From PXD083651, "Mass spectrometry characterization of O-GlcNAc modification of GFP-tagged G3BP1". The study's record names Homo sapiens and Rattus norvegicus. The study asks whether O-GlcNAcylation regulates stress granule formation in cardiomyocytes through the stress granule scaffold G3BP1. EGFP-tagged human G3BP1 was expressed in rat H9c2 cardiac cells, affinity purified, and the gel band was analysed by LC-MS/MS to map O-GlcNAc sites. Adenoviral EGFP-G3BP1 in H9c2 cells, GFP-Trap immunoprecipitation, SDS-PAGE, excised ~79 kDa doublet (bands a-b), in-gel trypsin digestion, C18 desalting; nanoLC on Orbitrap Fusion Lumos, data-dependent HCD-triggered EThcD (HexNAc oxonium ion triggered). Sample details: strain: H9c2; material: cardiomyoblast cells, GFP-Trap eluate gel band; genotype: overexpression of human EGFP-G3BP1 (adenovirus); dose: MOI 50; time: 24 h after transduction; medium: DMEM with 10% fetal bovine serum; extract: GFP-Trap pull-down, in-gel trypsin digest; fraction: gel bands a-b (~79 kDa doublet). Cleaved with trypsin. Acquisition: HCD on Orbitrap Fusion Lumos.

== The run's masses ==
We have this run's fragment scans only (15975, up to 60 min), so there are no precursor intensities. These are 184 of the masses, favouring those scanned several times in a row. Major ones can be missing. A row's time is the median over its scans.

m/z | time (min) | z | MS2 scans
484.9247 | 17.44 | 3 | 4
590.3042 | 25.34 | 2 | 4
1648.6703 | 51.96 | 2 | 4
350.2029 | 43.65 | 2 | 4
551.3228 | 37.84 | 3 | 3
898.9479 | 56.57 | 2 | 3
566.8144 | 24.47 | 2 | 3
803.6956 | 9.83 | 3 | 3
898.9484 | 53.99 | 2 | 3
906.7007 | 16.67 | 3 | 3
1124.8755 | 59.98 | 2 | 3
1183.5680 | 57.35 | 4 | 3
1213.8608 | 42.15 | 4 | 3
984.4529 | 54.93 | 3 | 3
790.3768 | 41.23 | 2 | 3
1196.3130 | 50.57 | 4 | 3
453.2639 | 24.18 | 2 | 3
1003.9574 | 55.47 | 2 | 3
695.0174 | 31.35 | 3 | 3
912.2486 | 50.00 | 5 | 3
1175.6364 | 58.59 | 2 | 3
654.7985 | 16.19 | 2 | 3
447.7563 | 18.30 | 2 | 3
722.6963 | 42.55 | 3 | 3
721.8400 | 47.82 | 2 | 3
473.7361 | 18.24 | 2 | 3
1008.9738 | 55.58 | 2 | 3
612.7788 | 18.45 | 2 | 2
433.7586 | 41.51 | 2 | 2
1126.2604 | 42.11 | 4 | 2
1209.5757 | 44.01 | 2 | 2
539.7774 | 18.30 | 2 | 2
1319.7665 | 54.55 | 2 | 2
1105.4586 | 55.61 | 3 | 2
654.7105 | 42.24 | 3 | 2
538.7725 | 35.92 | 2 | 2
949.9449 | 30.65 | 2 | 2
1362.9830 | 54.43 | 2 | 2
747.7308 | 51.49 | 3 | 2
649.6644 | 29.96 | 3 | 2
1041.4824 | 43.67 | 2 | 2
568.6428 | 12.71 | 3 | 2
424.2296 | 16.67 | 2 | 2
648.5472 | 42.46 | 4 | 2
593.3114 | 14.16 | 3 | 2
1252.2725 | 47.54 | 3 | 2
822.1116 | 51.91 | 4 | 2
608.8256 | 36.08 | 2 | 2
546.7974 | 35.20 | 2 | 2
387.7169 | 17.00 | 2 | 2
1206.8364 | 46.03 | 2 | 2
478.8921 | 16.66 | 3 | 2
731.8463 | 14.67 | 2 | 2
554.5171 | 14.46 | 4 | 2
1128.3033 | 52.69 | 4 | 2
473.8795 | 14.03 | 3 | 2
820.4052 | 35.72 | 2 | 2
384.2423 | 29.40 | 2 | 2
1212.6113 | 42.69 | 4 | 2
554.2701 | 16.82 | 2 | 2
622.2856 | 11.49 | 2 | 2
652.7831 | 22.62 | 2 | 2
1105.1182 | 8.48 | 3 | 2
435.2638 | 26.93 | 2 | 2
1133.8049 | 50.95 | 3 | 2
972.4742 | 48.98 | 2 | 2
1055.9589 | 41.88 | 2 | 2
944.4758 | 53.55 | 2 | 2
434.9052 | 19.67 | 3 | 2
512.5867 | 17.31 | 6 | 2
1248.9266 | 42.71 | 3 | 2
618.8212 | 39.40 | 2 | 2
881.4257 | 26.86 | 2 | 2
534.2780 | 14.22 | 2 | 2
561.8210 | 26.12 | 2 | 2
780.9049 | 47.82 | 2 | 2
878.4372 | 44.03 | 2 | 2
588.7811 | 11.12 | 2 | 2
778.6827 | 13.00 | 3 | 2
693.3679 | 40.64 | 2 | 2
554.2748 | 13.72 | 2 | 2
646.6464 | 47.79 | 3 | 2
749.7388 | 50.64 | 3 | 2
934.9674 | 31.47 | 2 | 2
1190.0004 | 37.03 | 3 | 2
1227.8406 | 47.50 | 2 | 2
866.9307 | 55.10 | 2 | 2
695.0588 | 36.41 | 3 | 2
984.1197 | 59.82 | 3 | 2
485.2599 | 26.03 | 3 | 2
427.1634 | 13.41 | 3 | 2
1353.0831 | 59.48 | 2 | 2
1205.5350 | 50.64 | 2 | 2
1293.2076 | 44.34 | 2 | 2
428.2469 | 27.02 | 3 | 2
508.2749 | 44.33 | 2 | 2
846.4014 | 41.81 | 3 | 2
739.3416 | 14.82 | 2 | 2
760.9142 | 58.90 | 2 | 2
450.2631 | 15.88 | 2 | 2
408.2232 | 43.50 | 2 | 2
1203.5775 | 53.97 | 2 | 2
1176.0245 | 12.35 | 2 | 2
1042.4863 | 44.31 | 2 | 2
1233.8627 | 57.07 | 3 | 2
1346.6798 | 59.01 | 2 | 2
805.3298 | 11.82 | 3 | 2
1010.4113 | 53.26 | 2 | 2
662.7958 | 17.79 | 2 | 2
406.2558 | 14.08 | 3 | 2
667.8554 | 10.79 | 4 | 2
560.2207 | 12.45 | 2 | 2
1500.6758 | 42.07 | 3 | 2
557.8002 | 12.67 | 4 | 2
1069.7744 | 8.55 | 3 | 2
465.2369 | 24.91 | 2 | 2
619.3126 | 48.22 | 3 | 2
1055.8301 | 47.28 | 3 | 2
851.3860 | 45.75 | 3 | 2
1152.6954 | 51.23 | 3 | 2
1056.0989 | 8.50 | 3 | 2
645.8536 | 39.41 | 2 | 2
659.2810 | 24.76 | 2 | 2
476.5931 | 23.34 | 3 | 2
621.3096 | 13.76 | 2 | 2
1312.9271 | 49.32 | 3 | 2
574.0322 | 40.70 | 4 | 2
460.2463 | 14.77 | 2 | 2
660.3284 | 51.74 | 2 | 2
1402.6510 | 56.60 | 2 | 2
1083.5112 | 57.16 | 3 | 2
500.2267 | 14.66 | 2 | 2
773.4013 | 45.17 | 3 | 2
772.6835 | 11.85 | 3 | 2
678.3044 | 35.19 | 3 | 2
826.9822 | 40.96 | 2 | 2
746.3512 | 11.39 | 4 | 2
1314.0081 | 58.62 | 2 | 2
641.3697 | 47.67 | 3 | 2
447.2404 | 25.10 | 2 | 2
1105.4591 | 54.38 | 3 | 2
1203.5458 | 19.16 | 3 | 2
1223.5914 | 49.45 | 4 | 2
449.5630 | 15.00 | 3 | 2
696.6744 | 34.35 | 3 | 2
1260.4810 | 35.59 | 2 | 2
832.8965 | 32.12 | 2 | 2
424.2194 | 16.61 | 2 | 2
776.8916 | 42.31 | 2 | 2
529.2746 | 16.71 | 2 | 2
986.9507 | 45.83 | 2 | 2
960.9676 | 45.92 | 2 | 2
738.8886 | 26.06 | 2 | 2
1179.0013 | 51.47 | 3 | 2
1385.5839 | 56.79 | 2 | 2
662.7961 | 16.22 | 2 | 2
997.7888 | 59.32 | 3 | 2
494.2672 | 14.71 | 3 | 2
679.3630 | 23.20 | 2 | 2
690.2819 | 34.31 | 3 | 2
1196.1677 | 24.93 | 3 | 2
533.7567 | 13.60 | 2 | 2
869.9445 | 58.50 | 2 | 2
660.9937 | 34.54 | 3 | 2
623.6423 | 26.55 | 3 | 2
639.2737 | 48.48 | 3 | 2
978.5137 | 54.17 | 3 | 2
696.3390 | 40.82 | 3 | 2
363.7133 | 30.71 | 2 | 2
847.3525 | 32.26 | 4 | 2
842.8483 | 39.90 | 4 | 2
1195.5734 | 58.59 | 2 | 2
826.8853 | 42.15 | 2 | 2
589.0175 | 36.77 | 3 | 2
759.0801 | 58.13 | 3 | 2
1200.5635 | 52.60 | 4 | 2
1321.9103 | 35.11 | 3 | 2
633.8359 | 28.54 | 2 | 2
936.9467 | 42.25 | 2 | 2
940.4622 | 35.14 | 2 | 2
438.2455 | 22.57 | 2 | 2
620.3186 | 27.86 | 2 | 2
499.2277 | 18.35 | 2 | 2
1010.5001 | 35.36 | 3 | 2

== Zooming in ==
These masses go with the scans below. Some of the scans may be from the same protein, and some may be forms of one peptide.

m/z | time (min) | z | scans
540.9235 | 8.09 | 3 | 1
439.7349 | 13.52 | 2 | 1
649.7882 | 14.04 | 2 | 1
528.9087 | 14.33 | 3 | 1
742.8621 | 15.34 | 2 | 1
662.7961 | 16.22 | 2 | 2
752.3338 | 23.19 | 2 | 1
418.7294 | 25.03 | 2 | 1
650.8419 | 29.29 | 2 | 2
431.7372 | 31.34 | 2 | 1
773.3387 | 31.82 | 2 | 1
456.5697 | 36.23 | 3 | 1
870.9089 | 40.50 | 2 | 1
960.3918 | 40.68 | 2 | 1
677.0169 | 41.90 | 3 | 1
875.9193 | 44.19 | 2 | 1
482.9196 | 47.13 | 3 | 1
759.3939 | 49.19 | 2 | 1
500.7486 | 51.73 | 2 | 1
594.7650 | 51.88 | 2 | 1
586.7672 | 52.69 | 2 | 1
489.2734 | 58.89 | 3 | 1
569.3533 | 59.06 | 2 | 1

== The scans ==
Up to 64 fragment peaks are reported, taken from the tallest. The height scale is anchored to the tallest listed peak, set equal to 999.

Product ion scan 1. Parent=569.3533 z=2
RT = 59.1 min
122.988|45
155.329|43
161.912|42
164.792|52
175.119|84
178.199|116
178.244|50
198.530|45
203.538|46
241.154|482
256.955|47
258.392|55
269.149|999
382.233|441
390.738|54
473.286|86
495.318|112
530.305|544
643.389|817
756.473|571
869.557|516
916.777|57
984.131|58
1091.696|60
Annotated peaks: y1 (175.119) | a2 (241.154) | b2 (269.149) | b3 (382.233) | y5 (473.286) | b4 (495.318) | y6 (530.305) | y7 (643.389) | y8 (756.473) | y9 (869.557)
Call: [Delta:H(2)C(2)]-ELLIIGGVAAR
Chance of being right: 90%

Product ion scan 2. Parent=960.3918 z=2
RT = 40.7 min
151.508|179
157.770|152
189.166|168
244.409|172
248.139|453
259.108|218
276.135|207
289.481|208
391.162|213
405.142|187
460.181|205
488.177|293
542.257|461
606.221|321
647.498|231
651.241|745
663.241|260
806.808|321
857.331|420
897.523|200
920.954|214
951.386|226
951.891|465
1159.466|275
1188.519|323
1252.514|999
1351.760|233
Annotated peaks: a2 (248.139) | b2-NH3 (259.108) | b2 (276.135) | b3 (391.162) | b4-NH3 (488.177) | y5 (542.257) | b5-NH3 (651.241) | b13-H2O^2 (806.808) | b14-H2O^2 (857.331) | precursor-H2O^2 (951.386) | precursor-NH3^2 (951.891) | y11-CH4SO (1188.519) | y11 (1252.514)
Call: QFDNYGEEFTM[Oxidation]HDTIG
Chance of being right: 90%

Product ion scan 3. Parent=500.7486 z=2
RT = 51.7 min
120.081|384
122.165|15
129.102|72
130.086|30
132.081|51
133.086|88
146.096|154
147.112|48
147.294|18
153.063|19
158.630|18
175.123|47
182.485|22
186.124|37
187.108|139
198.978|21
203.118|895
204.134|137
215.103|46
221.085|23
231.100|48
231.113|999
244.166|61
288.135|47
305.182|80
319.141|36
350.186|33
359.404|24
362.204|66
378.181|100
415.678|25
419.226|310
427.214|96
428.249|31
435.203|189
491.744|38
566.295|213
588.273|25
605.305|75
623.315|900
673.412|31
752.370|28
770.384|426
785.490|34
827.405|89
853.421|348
Annotated peaks: immonium F (120.081) | y1-H2O (129.102) | y1-NH3 (130.086) | a1 (146.096) | y1 (147.112) | y2-H2O (186.124) | y2-NH3 (187.108) | a2 (203.118) | y2 (204.134) | b2 (231.113) | y3 (305.182) | GFGG internal (319.141) | a3 (350.186) | y4 (362.204) | b3 (378.181) | y5 (419.226) | b4 (435.203) | precursor-H2O^2 (491.744) | y6 (566.295) | y7-H2O (605.305) | y7 (623.315) | y8-H2O (752.370) | y8 (770.384) | y9 (827.405)
Call: [Delta:H(2)C(2)]-FGFGFGGTGK
Chance of being right: 75%
Other candidates: none of these, 25%

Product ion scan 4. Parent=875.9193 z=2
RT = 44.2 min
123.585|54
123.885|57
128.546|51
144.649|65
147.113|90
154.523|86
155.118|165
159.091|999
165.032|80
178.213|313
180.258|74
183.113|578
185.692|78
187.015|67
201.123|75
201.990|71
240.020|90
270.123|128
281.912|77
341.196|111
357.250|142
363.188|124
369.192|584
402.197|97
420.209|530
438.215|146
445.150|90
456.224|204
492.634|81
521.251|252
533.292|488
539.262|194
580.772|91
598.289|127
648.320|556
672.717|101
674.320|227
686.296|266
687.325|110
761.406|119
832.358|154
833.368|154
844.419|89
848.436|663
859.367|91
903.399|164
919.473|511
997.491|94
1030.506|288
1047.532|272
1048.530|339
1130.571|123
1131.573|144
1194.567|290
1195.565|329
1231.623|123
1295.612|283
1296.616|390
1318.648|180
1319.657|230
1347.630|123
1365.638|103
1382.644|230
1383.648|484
Annotated peaks: y1 (147.113) | a2 (155.118) | immonium W (159.091) | b2 (183.113) | SL internal (201.123) | a3 (341.196) | y3 (363.188) | b3 (369.192) | y4-H2O (402.197) | y4 (420.209) | b4-H2O (438.215) | b4 (456.224) | y5 (533.292) | b5-H2O (539.262) | y6 (648.320) | b6-H2O (686.296) | y7 (761.406) | b7 (832.358) | b7+i (833.368) | y8 (848.436) | b8 (903.399) | y9 (919.473) | y10-NH3 (1030.506) | y10 (1047.532) | y10+i (1048.530) | y11-CH4SO (1130.571) | y11-CH4SO+i (1131.573) | y11 (1194.567) | y11+i (1195.565) | y12-CH4SO (1231.623) | y12 (1295.612) | y12+i (1296.616) | y13-CH4SO (1318.648) | y13-CH4SO+i (1319.657) | y13 (1382.644)
Call: [Delta:H(2)C(2)]-VGWSTM[Oxidation]QASLDLGTDK
Chance of being right: 85%
Other candidates: none of these, 15%

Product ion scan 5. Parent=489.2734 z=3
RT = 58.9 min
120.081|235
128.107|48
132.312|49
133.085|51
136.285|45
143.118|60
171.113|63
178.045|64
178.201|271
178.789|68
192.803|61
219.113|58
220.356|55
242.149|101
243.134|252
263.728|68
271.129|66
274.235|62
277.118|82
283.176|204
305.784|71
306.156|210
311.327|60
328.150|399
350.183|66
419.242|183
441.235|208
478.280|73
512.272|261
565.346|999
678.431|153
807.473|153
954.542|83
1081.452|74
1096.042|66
Annotated peaks: immonium F (120.081) | LG-CO internal (143.118) | LG internal (171.113) | AF internal (219.113) | GLA internal (242.149) | a2 (243.134) | b2 (271.129) | FE internal (277.118) | y5^2 (283.176) | PAH internal (306.156) | b3 (328.150) | IPAH internal (419.242) | b4 (441.235) | b5 (512.272) | y5 (565.346) | y6 (678.431) | y7 (807.473) | y8 (954.542)
Call: [Acetyl]-DLGLAFEIPAHIK
Chance of being right: 90%

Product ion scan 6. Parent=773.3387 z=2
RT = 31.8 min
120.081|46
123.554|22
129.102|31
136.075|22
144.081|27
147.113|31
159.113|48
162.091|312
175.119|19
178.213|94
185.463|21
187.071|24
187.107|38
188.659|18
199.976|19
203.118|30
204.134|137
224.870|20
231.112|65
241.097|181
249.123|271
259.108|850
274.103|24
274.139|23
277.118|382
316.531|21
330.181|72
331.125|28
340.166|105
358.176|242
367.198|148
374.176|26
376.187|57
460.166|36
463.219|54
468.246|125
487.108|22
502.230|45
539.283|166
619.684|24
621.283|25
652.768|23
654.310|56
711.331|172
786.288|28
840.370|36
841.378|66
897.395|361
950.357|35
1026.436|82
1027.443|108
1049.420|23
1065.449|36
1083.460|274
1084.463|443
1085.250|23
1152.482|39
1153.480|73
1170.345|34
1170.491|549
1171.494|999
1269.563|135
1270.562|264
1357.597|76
Annotated peaks: immonium F (120.081) | y1-H2O (129.102) | immonium Y (136.075) | y1 (147.113) | a1 (162.091) | GE internal (187.071) | y2-NH3 (187.107) | y2 (204.134) | a2 (249.123) | b2-H2O (259.108) | SGE internal (274.103) | SVS internal (274.139) | b2 (277.118) | SGEG internal (331.125) | b3-H2O (358.176) | y3 (367.198) | b3 (376.187) | b4 (463.219) | y4 (468.246) | b5-H2O (502.230) | y5 (539.283) | y6 (654.310) | y7 (711.331) | y8 (840.370) | y9 (897.395) | y10 (1026.436) | y11-H2O (1065.449) | y11 (1083.460) | y12-H2O (1152.482) | y12 (1170.491) | y13 (1269.563)
Call: [Acetyl]-FSVSGEGEGDATYGK
Chance of being right: 80%
Other candidates: none of these, 20%

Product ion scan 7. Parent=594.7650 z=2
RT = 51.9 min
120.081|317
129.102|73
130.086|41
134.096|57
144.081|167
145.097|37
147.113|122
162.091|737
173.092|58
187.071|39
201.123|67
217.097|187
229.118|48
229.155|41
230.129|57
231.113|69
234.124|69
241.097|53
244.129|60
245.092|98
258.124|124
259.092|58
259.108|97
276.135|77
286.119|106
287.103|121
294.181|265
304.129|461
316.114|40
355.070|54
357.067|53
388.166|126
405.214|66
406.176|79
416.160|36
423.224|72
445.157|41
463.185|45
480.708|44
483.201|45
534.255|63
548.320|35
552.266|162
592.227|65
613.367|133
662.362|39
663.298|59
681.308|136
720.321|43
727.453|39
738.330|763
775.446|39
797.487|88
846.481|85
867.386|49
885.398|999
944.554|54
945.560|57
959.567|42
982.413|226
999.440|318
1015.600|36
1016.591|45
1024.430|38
Annotated peaks: immonium F (120.081) | y1-H2O (129.102) | y1-NH3 (130.086) | y1 (147.113) | a1 (162.091) | GE internal (187.071) | EE internal (259.092) | a2 (276.135) | b2-H2O (286.119) | b2-NH3 (287.103) | y2 (294.181) | b2 (304.129) | GEE internal (316.114) | y3-H2O (405.214) | y3 (423.224) | GEEE internal (445.157) | FGEE internal (463.185) | y4-H2O (534.255) | y4 (552.266) | y5-H2O (663.298) | y5 (681.308) | y6-H2O (720.321) | y6 (738.330) | y7-H2O (867.386) | y7 (885.398) | y8-NH3 (982.413) | y8 (999.440)
Call: [Acetyl]-FNFGEEEFK
Chance of being right: 80%
Other candidates: none of these, 20%

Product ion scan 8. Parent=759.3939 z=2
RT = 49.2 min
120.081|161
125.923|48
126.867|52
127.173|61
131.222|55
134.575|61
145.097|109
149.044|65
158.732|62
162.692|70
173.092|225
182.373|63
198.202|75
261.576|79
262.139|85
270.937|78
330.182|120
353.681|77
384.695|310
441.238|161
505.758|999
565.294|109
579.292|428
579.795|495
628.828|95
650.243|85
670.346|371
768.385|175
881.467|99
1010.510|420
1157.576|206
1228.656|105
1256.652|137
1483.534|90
Annotated peaks: immonium F (120.081) | TA-CO internal (145.097) | TA internal (173.092) | y3 (262.139) | b6^2 (384.695) | b7^2 (441.238) | b8^2 (505.758) | b9^2 (579.292) | b9^2+i (579.795) | b10^2 (628.828) | b11-H2O^2 (670.346) | b6 (768.385) | b7 (881.467) | b8 (1010.510) | b9 (1157.576) | a10 (1228.656) | b10 (1256.652)
Call: RDHM[Oxidation]VLLEFVTAA
Chance of being right: 85%
Other candidates: none of these, 15%

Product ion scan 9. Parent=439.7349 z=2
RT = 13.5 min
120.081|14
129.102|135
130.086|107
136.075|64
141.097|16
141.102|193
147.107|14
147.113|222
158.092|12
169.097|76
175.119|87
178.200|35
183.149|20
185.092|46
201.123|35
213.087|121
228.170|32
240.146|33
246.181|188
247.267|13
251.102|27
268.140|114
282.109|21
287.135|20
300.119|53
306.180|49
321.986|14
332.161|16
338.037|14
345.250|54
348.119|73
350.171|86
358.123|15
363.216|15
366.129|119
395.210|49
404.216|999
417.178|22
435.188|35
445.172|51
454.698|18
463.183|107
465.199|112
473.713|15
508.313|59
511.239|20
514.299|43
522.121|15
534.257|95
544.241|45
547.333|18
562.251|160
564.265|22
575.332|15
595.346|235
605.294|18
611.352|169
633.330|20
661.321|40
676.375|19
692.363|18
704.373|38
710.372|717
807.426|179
Annotated peaks: y1-H2O (129.102) | y1-NH3 (130.086) | immonium Y (136.075) | a2 (141.102) | y1 (147.113) | b2 (169.097) | PD-CO internal (185.092) | PD internal (213.087) | y2-H2O (228.170) | y2 (246.181) | SY internal (251.102) | PDS-H2O internal (282.109) | PDS internal (300.119) | SYV-H2O internal (332.161) | y3 (345.250) | DSY-H2O internal (348.119) | SYV internal (350.171) | DSY internal (366.129) | y7-H2O^2 (395.210) | y7^2 (404.216) | PDSY internal (463.183) | DSYV internal (465.199) | y4 (508.313) | PDSYV internal (562.251) | y5 (595.346) | PDSYVV internal (661.321) | y6-H2O (692.363) | y6 (710.372) | y7 (807.426)
Call: APDSYVVK
Chance of being right: 99%

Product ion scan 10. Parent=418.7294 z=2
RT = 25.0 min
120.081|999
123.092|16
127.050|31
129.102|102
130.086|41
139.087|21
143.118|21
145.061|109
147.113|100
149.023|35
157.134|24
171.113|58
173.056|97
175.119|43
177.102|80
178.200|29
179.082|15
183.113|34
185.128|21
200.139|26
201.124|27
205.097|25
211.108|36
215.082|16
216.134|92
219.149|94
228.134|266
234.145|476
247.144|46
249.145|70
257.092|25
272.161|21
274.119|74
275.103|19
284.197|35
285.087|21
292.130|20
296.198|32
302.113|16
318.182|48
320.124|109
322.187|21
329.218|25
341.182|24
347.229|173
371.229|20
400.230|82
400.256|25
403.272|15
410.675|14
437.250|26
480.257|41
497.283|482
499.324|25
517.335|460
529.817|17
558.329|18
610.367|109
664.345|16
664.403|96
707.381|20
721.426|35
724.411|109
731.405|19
Annotated peaks: immonium F (120.081) | y1-H2O (129.102) | y1-NH3 (130.086) | VA-CO internal (143.118) | a2 (145.061) | y1 (147.113) | AL-CO internal (157.134) | VA internal (171.113) | b2 (173.056) | GF-CO internal (177.102) | AL internal (185.128) | y4-NH3^2 (201.124) | GF internal (205.097) | y2-H2O (216.134) | FV-CO internal (219.149) | y2 (234.145) | FV internal (247.144) | ALS internal (272.161) | VAL internal (284.197) | a3 (292.130) | b3-H2O (302.113) | FVA internal (318.182) | b3 (320.124) | y3-H2O (329.218) | y3 (347.229) | VALS internal (371.229) | y4-H2O (400.256) | y5-H2O (499.324) | y5 (517.335) | y6 (664.403) | y7 (721.426)
Call: DGFVALSK
Chance of being right: 98%

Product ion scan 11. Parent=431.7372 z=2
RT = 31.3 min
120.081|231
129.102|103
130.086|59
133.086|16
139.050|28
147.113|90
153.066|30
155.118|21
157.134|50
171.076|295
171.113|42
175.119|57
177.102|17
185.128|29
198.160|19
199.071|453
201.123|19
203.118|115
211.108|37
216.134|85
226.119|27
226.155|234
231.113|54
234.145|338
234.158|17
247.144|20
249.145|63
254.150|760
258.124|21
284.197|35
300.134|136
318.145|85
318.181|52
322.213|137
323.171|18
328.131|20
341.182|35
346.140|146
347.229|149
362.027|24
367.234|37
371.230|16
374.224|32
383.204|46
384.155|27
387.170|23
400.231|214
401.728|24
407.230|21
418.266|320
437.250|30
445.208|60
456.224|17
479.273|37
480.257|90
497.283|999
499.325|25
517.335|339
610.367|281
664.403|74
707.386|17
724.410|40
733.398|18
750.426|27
Compared with scan 10, this peptide measures about 26.02 Da heavier. The peaks in common include scan 10's y1, y2, y3, y5 and y6. Shifted by that mass: scan 10's b2 to 199.071, b3 to 346.140.
Annotated peaks: immonium F (120.081) | y1-H2O (129.102) | y1-NH3 (130.086) | y1 (147.113) | a2 (171.076) | b2 (199.071) | y4-NH3^2 (201.123) | y2-H2O (216.134) | y2 (234.145) | VAL internal (284.197) | a3 (318.145) | FVA internal (318.181) | b3-H2O (328.131) | b3 (346.140) | y3 (347.229) | VALS internal (371.230) | y4 (418.266) | b4 (445.208) | y5-H2O (499.325) | y5 (517.335) | y6 (664.403)
Call: [Delta:H(2)C(2)]-DGFVALSK
Chance of being right: 85%
Other candidates: none of these, 15%

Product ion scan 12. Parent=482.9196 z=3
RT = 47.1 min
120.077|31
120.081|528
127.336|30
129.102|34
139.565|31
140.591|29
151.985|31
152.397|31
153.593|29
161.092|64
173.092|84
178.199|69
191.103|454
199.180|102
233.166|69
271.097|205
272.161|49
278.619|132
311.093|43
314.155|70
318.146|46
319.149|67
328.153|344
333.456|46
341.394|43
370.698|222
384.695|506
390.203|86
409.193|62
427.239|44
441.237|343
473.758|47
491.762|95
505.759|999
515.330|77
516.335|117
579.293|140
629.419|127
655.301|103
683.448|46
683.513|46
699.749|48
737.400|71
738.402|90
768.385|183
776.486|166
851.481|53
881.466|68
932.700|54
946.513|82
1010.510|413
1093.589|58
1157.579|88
Compared with scan 8, this peptide measures about 71.04 Da lighter. The peaks in common include that scan's b6, b6^2, b7, b7^2, b8, b8^2, b9 and b9^2. Moved by the same mass: scan 8's y3 to 191.103 (y2 here).
Annotated peaks: immonium F (120.081) | y2-H2O (173.092) | y2 (191.103) | y3-H2O (272.161) | b4^2 (278.619) | b5-H2O^2 (319.149) | b5^2 (328.153) | b6^2 (384.695) | LEF internal (390.203) | b3 (409.193) | b7^2 (441.237) | b8^2 (505.759) | b9^2 (579.293) | b5 (655.301) | b6 (768.385) | b7 (881.466) | b8-CH4SO (946.513) | b8 (1010.510) | b9 (1157.579)
Call: RDHM[Oxidation]VLLEFVTA
Chance of being right: 99%

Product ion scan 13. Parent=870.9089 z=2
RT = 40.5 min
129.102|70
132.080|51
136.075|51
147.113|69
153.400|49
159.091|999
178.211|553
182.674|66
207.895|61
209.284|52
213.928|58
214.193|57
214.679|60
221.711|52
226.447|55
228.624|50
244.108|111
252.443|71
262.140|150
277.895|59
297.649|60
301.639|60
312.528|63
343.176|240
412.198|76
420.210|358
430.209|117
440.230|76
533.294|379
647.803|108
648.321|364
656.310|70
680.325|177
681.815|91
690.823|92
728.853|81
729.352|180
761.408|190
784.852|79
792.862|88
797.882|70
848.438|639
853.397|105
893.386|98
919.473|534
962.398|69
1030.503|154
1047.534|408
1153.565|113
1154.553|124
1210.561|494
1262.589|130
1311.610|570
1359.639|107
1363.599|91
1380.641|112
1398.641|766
Against scan 4, the neutral mass is about 10.02 Da lighter. The peaks in common include scan 4's y1, y4, y5, y6, y7, y8, y9 and y10. Moved by the same mass: that scan's b8 to 893.386.
Annotated peaks: a2 (129.102) | y1 (147.113) | immonium W (159.091) | GW internal (244.108) | y2 (262.140) | b3 (343.176) | b4-H2O (412.198) | y4 (420.210) | b4 (430.209) | y5 (533.294) | y12-NH3^2 (647.803) | y6 (648.321) | y12^2 (656.310) | y13-H2O^2 (690.823) | y7 (761.408) | y14^2 (792.862) | y8 (848.438) | b8 (893.386) | y9 (919.473) | b9-H2O (962.398) | y10-NH3 (1030.503) | y10 (1047.534) | y11 (1210.561) | y12 (1311.610) | y13-H2O (1380.641) | y13 (1398.641)
Call: VGWSTM[Dioxidation]QASLDLGTDK
Chance of being right: 90%

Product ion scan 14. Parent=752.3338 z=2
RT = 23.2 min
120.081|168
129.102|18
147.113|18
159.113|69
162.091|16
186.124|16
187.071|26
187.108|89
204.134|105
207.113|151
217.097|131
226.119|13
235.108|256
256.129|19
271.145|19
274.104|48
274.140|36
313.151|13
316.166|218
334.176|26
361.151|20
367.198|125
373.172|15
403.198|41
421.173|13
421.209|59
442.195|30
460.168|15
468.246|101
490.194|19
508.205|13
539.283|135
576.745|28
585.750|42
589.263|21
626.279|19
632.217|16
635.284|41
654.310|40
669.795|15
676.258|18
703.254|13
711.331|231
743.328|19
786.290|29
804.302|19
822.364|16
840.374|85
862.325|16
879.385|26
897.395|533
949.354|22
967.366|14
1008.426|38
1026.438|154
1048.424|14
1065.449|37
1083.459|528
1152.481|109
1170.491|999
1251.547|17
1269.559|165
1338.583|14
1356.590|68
Annotated peaks: immonium F (120.081) | y1-H2O (129.102) | y1 (147.113) | y2-H2O (186.124) | GE internal (187.071) | y2-NH3 (187.108) | y2 (204.134) | a2 (207.113) | b2-H2O (217.097) | b2 (235.108) | SVS-H2O internal (256.129) | SGE internal (274.104) | SVS internal (274.140) | b3-H2O (316.166) | b3 (334.176) | y3 (367.198) | VSGE internal (373.172) | b4-H2O (403.198) | b4 (421.209) | y4 (468.246) | y5 (539.283) | y12-H2O^2 (576.745) | y12^2 (585.750) | b6-H2O (589.263) | y13-H2O^2 (626.279) | y13^2 (635.284) | y6 (654.310) | y14-H2O^2 (669.795) | y7 (711.331) | precursor-H2O^2 (743.328) | y8-H2O (822.364) | y8 (840.374) | y9-H2O (879.385) | y9 (897.395) | y10-H2O (1008.426) | y10 (1026.438) | y11-H2O (1065.449) | y11 (1083.459) | y12-H2O (1152.481) | y12 (1170.491) | y13-H2O (1251.547) | y13 (1269.559) | y14-H2O (1338.583) | y14 (1356.590)
Call: FSVSGEGEGDATYGK
Chance of being right: 99%

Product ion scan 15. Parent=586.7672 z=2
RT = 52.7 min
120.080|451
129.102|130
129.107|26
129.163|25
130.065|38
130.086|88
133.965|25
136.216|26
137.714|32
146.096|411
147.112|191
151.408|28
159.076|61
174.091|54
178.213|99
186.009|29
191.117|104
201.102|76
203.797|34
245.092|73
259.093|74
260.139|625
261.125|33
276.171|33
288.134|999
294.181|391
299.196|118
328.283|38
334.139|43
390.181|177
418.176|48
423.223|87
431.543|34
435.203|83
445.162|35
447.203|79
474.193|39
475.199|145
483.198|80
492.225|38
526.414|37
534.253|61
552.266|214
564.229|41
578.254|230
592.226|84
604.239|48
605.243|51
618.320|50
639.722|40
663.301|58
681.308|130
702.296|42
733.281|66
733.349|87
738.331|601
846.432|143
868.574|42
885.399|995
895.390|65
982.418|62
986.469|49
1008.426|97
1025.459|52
Annotated peaks: immonium F (120.080) | y1-H2O (129.102) | y1-NH3 (130.086) | a1 (146.096) | y1 (147.112) | b1 (174.091) | EE internal (259.093) | a2 (260.139) | y2-H2O (276.171) | b2 (288.134) | y2 (294.181) | FGE internal (334.139) | b3-NH3 (418.176) | y3 (423.223) | b3 (435.203) | b4-NH3 (475.199) | b4 (492.225) | y4-H2O (534.253) | y4 (552.266) | precursor-NH3^2 (578.254) | b5-NH3 (604.239) | y5-H2O (663.301) | y5 (681.308) | b6-NH3 (733.281) | y6 (738.331) | y7 (885.399) | y8-NH3 (982.418)
Call: [Delta:H(2)C(2)]-FNFGEEEFK
Chance of being right: 85%
Other candidates: none of these, 15%

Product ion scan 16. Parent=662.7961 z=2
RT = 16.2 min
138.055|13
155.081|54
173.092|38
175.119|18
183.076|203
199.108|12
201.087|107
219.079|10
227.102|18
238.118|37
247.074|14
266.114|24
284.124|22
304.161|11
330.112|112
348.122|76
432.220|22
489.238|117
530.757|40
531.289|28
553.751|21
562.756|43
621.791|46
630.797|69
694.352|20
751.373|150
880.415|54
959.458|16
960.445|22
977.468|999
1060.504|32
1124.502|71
Annotated peaks: a2 (173.092) | y1 (175.119) | b2-H2O (183.076) | PE-CO internal (199.108) | b2 (201.087) | AM[Oxidation] internal (219.079) | PE internal (227.102) | b3-CH4SO (284.124) | y2 (304.161) | b3-H2O (330.112) | b3 (348.122) | y3 (432.220) | y8^2 (489.238) | y9-CH4SO^2 (530.757) | y4 (531.289) | y9-H2O^2 (553.751) | y9^2 (562.756) | precursor-CH4SO^2 (630.797) | y5 (694.352) | y6 (751.373) | y7 (880.415) | y8-H2O (959.458) | y8-NH3 (960.445) | y8 (977.468) | y9-CH4SO (1060.504) | y9 (1124.502)
Call: [Acetyl]-SAM[Oxidation]PEGYVQER
Chance of being right: 80%
Other candidates: none of these, 20%

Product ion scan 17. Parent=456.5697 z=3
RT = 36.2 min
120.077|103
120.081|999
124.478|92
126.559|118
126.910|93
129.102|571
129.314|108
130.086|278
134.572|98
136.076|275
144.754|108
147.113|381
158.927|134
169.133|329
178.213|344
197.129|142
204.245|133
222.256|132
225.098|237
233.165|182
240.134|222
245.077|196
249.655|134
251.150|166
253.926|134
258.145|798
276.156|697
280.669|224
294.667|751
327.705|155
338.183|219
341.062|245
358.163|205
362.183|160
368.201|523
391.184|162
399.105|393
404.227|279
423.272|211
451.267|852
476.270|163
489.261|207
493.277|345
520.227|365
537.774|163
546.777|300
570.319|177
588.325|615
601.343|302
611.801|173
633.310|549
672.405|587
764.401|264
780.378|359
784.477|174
Annotated peaks: immonium F (120.081) | y1-H2O (129.102) | y1-NH3 (130.086) | y1 (147.113) | b2 (225.098) | ED internal (245.077) | LH internal (251.150) | y2-H2O (258.145) | y2 (276.156) | b5^2 (294.667) | b3 (338.183) | LED internal (358.163) | b6^2 (368.201) | y3 (391.184) | a4 (423.272) | b4 (451.267) | b8^2 (489.261) | y4 (520.227) | b9-H2O^2 (537.774) | b9^2 (546.777) | b5-H2O (570.319) | b5 (588.325) | y5 (633.310) | y6 (780.378)
Call: HSLLHFLEDEK
Chance of being right: 99%

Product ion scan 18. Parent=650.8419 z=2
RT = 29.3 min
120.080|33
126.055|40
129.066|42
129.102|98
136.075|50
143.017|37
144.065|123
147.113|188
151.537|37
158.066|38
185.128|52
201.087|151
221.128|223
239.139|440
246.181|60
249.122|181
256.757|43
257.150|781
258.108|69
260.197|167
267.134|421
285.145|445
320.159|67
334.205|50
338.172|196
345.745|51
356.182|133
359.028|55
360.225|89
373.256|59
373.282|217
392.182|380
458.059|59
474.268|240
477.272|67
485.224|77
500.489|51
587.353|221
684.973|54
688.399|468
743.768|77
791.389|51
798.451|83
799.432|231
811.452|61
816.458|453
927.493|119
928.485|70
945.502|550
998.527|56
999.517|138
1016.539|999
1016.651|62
Annotated peaks: y1-H2O (129.102) | a1 (144.065) | y1 (147.113) | LA internal (185.128) | AE internal (201.087) | y2 (246.181) | a2 (257.150) | EQ internal (258.108) | b2-H2O (267.134) | b2 (285.145) | b3-H2O (338.172) | b3 (356.182) | y3 (360.225) | y4 (474.268) | b4 (485.224) | y5 (587.353) | y6 (688.399) | y7-H2O (798.451) | y7-NH3 (799.432) | y7 (816.458) | y8-H2O (927.493) | y8 (945.502) | y9-H2O (998.527) | y9-NH3 (999.517) | y9 (1016.539)
Call: [Acetyl]-ELAEQTLNNVK
Chance of being right: 60%
Other candidates: none of these, 40%

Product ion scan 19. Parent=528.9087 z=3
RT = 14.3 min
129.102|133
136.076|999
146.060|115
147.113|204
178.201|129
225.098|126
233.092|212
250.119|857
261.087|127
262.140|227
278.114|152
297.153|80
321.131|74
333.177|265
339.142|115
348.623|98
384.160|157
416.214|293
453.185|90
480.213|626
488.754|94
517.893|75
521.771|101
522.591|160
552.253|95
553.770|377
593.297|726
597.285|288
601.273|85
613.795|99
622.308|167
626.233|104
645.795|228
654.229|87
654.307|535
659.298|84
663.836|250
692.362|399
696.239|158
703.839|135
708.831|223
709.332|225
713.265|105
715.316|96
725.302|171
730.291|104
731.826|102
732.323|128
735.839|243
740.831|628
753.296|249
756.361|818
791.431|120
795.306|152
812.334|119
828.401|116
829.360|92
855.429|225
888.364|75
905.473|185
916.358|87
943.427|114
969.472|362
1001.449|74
Annotated peaks: y1-H2O (129.102) | immonium Y (136.076) | y1 (147.113) | SH internal (225.098) | a2 (250.119) | b2-NH3 (261.087) | y2 (262.140) | b2 (278.114) | y5^2 (297.153) | NSH-H2O internal (321.131) | y3 (333.177) | NSH internal (339.142) | y4-CH4SO (416.214) | NSHN internal (453.185) | y4 (480.213) | y9-CH4SO^2 (521.771) | y9^2 (553.770) | y5 (593.297) | y10^2 (597.285) | y11-CH4SO^2 (622.308) | y11-NH3^2 (645.795) | y11^2 (654.307) | y6-CH4SO (692.362) | y12-CH4SO^2 (703.839) | b6-NH3 (713.265) | b6 (730.291) | y12^2 (735.839) | y6 (756.361) | y7-CH4SO (791.431) | b7-NH3 (812.334) | b7 (829.360) | y7 (855.429) | y8-CH4SO (905.473) | y8 (969.472)
Call: NYNSHNVYIM[Oxidation]ADK
Chance of being right: 99%

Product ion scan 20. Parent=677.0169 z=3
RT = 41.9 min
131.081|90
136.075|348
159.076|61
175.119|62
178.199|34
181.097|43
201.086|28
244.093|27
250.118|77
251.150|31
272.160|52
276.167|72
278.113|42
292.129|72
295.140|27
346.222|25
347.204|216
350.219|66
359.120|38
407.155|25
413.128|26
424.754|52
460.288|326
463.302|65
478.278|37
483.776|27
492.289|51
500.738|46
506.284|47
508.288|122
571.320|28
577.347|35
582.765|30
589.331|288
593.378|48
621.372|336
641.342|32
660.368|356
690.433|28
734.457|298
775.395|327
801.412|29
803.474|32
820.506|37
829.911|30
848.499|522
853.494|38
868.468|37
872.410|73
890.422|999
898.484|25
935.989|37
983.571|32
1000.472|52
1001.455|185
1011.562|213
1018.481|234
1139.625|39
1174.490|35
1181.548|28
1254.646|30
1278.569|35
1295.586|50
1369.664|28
Annotated peaks: a2 (131.081) | immonium Y (136.075) | b2 (159.076) | y1 (175.119) | AE internal (201.086) | QD internal (244.093) | NY-CO internal (250.118) | HL internal (251.150) | b3 (272.160) | y2 (276.167) | NY internal (278.113) | YQ internal (292.129) | y3 (347.204) | IVH internal (350.219) | QDD internal (359.120) | YQD internal (407.155) | b8^2 (424.754) | y4 (460.288) | IVHL internal (463.302) | HLIN internal (478.278) | y9-H2O^2 (500.738) | b9^2 (506.284) | b5 (508.288) | y5-H2O (571.320) | y10-NH3^2 (582.765) | y5 (589.331) | a6 (593.378) | b6 (621.372) | y6 (660.368) | b7 (734.457) | y7 (775.395) | a8 (820.506) | y14^2 (829.911) | b8 (848.499) | y8-H2O (872.410) | y8 (890.422) | y16^2 (935.989) | a9 (983.571) | y9-H2O (1000.472) | y9-NH3 (1001.455) | b9 (1011.562) | y9 (1018.481) | b10 (1139.625) | y10 (1181.548) | b11 (1254.646) | y11-NH3 (1278.569) | y11 (1295.586) | b12 (1369.664)
Call: SAIVHLINYQDDAELATR
Chance of being right: 99%

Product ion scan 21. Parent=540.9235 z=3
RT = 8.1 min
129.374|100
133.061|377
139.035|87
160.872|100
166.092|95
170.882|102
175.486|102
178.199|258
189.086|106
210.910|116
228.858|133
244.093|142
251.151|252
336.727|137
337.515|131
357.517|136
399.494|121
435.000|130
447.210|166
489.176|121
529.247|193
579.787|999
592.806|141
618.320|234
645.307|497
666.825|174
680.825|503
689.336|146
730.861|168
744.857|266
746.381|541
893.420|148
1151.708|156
Annotated peaks: y1 (133.061) | TS internal (189.086) | y2-NH3 (244.093) | b2 (251.151) | b10^2 (579.787) | b11^2 (645.307) | b12^2 (680.825) | b13^2 (744.857)
Call: HLTSRHPEAEMAQN
Chance of being right: 90%

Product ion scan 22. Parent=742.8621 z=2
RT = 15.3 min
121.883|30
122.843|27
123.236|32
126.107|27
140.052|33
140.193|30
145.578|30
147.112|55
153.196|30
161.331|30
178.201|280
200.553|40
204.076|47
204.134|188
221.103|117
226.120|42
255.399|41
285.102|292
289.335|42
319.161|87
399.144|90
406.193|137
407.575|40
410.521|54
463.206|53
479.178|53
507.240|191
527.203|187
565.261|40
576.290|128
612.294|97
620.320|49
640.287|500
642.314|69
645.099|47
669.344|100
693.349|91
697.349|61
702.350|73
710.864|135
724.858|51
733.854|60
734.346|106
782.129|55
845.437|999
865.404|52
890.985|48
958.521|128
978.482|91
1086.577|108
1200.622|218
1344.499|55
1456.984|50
Annotated peaks: y1 (147.112) | y2 (204.134) | b2-CH4SO (221.103) | PQ internal (226.120) | b2 (285.102) | y3 (319.161) | b3 (399.144) | y4 (406.193) | b4-CH4SO (463.206) | y5 (507.240) | b4 (527.203) | b5-CH4SO (576.290) | a5 (612.294) | y6 (620.320) | b5 (640.287) | PQITSD internal (642.314) | y12^2 (669.344) | precursor-CH4SO^2 (710.864) | precursor-H2O^2 (733.854) | precursor-NH3^2 (734.346) | y8 (845.437) | b7 (865.404) | y9 (958.521) | b8 (978.482) | y10 (1086.577) | y11 (1200.622)
Call: M[Oxidation]HNQIPQITSDGK
Chance of being right: 99%

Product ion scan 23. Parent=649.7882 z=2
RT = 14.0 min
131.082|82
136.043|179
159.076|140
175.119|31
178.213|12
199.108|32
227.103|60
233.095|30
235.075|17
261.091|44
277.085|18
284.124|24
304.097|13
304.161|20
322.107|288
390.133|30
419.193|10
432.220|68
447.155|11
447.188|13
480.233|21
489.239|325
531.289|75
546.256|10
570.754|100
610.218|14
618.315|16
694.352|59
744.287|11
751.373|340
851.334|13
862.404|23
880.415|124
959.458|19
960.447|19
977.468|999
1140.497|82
Annotated peaks: a2 (131.082) | b2 (159.076) | y1 (175.119) | PE-CO internal (199.108) | PE internal (227.103) | M[Dioxidation]P-CO internal (233.095) | AM[Dioxidation] internal (235.075) | M[Dioxidation]P internal (261.091) | PEG internal (284.124) | b3-H2O (304.097) | y2 (304.161) | b3 (322.107) | M[Dioxidation]PE internal (390.133) | y3 (432.220) | M[Dioxidation]PEG internal (447.155) | PEGY internal (447.188) | y8-H2O^2 (480.233) | y8^2 (489.239) | y4 (531.289) | PEGYV internal (546.256) | y9^2 (570.754) | y5 (694.352) | y6 (751.373) | y7-H2O (862.404) | y7 (880.415) | y8-H2O (959.458) | y8-NH3 (960.447) | y8 (977.468) | y9 (1140.497)
Call: SAM[Dioxidation]PEGYVQER
Chance of being right: 90%

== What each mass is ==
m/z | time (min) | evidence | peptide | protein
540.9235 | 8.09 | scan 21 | HLTSRHPEAEMAQN | JUP
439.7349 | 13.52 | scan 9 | APDSYVVK | Ddx1
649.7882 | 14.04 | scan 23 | SAM[Dioxidation]PEGYVQER | GFP
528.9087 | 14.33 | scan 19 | NYNSHNVYIM[Oxidation]ADK | GFP
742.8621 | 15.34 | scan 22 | M[Oxidation]HNQIPQITSDGK | Ddx1
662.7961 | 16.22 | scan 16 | [Acetyl]-SAM[Oxidation]PEGYVQER (uncertain) | GFP, if the peptide is right
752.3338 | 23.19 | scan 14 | FSVSGEGEGDATYGK | GFP
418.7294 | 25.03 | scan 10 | DGFVALSK | Ddx1
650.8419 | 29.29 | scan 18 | [Acetyl]-ELAEQTLNNVK (uncertain) | Ddx1, if the peptide is right
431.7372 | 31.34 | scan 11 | [Delta:H(2)C(2)]-DGFVALSK | Ddx1
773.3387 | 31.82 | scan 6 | [Acetyl]-FSVSGEGEGDATYGK (uncertain) | GFP, if the peptide is right
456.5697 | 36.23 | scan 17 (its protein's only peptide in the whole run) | HSLLHFLEDEK | Sec63 (rests on one peptide)
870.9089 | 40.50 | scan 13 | VGWSTM[Dioxidation]QASLDLGTDK | Ddx1
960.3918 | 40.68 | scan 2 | QFDNYGEEFTM[Oxidation]HDTIG | Ddx1
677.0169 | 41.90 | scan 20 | SAIVHLINYQDDAELATR | JUP
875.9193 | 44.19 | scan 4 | [Delta:H(2)C(2)]-VGWSTM[Oxidation]QASLDLGTDK | Ddx1
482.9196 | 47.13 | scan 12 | RDHM[Oxidation]VLLEFVTA | GFP
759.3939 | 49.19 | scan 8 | RDHM[Oxidation]VLLEFVTAA | GFP
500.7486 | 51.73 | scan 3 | [Delta:H(2)C(2)]-FGFGFGGTGK (uncertain) | Ddx1, if the peptide is right
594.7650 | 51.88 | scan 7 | [Acetyl]-FNFGEEEFK (uncertain) | Ddx1, if the peptide is right
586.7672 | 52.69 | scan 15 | [Delta:H(2)C(2)]-FNFGEEEFK | Ddx1
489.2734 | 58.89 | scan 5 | [Acetyl]-DLGLAFEIPAHIK | Ddx1
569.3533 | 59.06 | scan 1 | [Delta:H(2)C(2)]-ELLIIGGVAAR | Ddx1

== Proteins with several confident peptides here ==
- Scans 1, 2, 4, 5, 9, 10, 11, 13, 15 and 22: 8 peptides of ATP-dependent RNA helicase DDX1 (Ddx1, Q641Y8, Rattus norvegicus). These scans cover residues 147-162, 178-193, 211-223, 240-248, 253-268, 320-330 and 387-399 of its 740 residues. Scans 3, 7 and 18 may belong here too.
- Scans 8, 12, 14, 19 and 23: 5 peptides of Green fluorescent protein (GFP, P42212, Aequorea victoria). These scans cover residues 27-41, 86-96, 144-156 and 215-227 of its 238 residues. Scans 6 and 16 may belong here too.
- Scans 20 and 21: 2 peptides of Junction plakoglobin (JUP, P14923, Homo sapiens). These scans cover residues 125-142 and 461-474 of its 745 residues.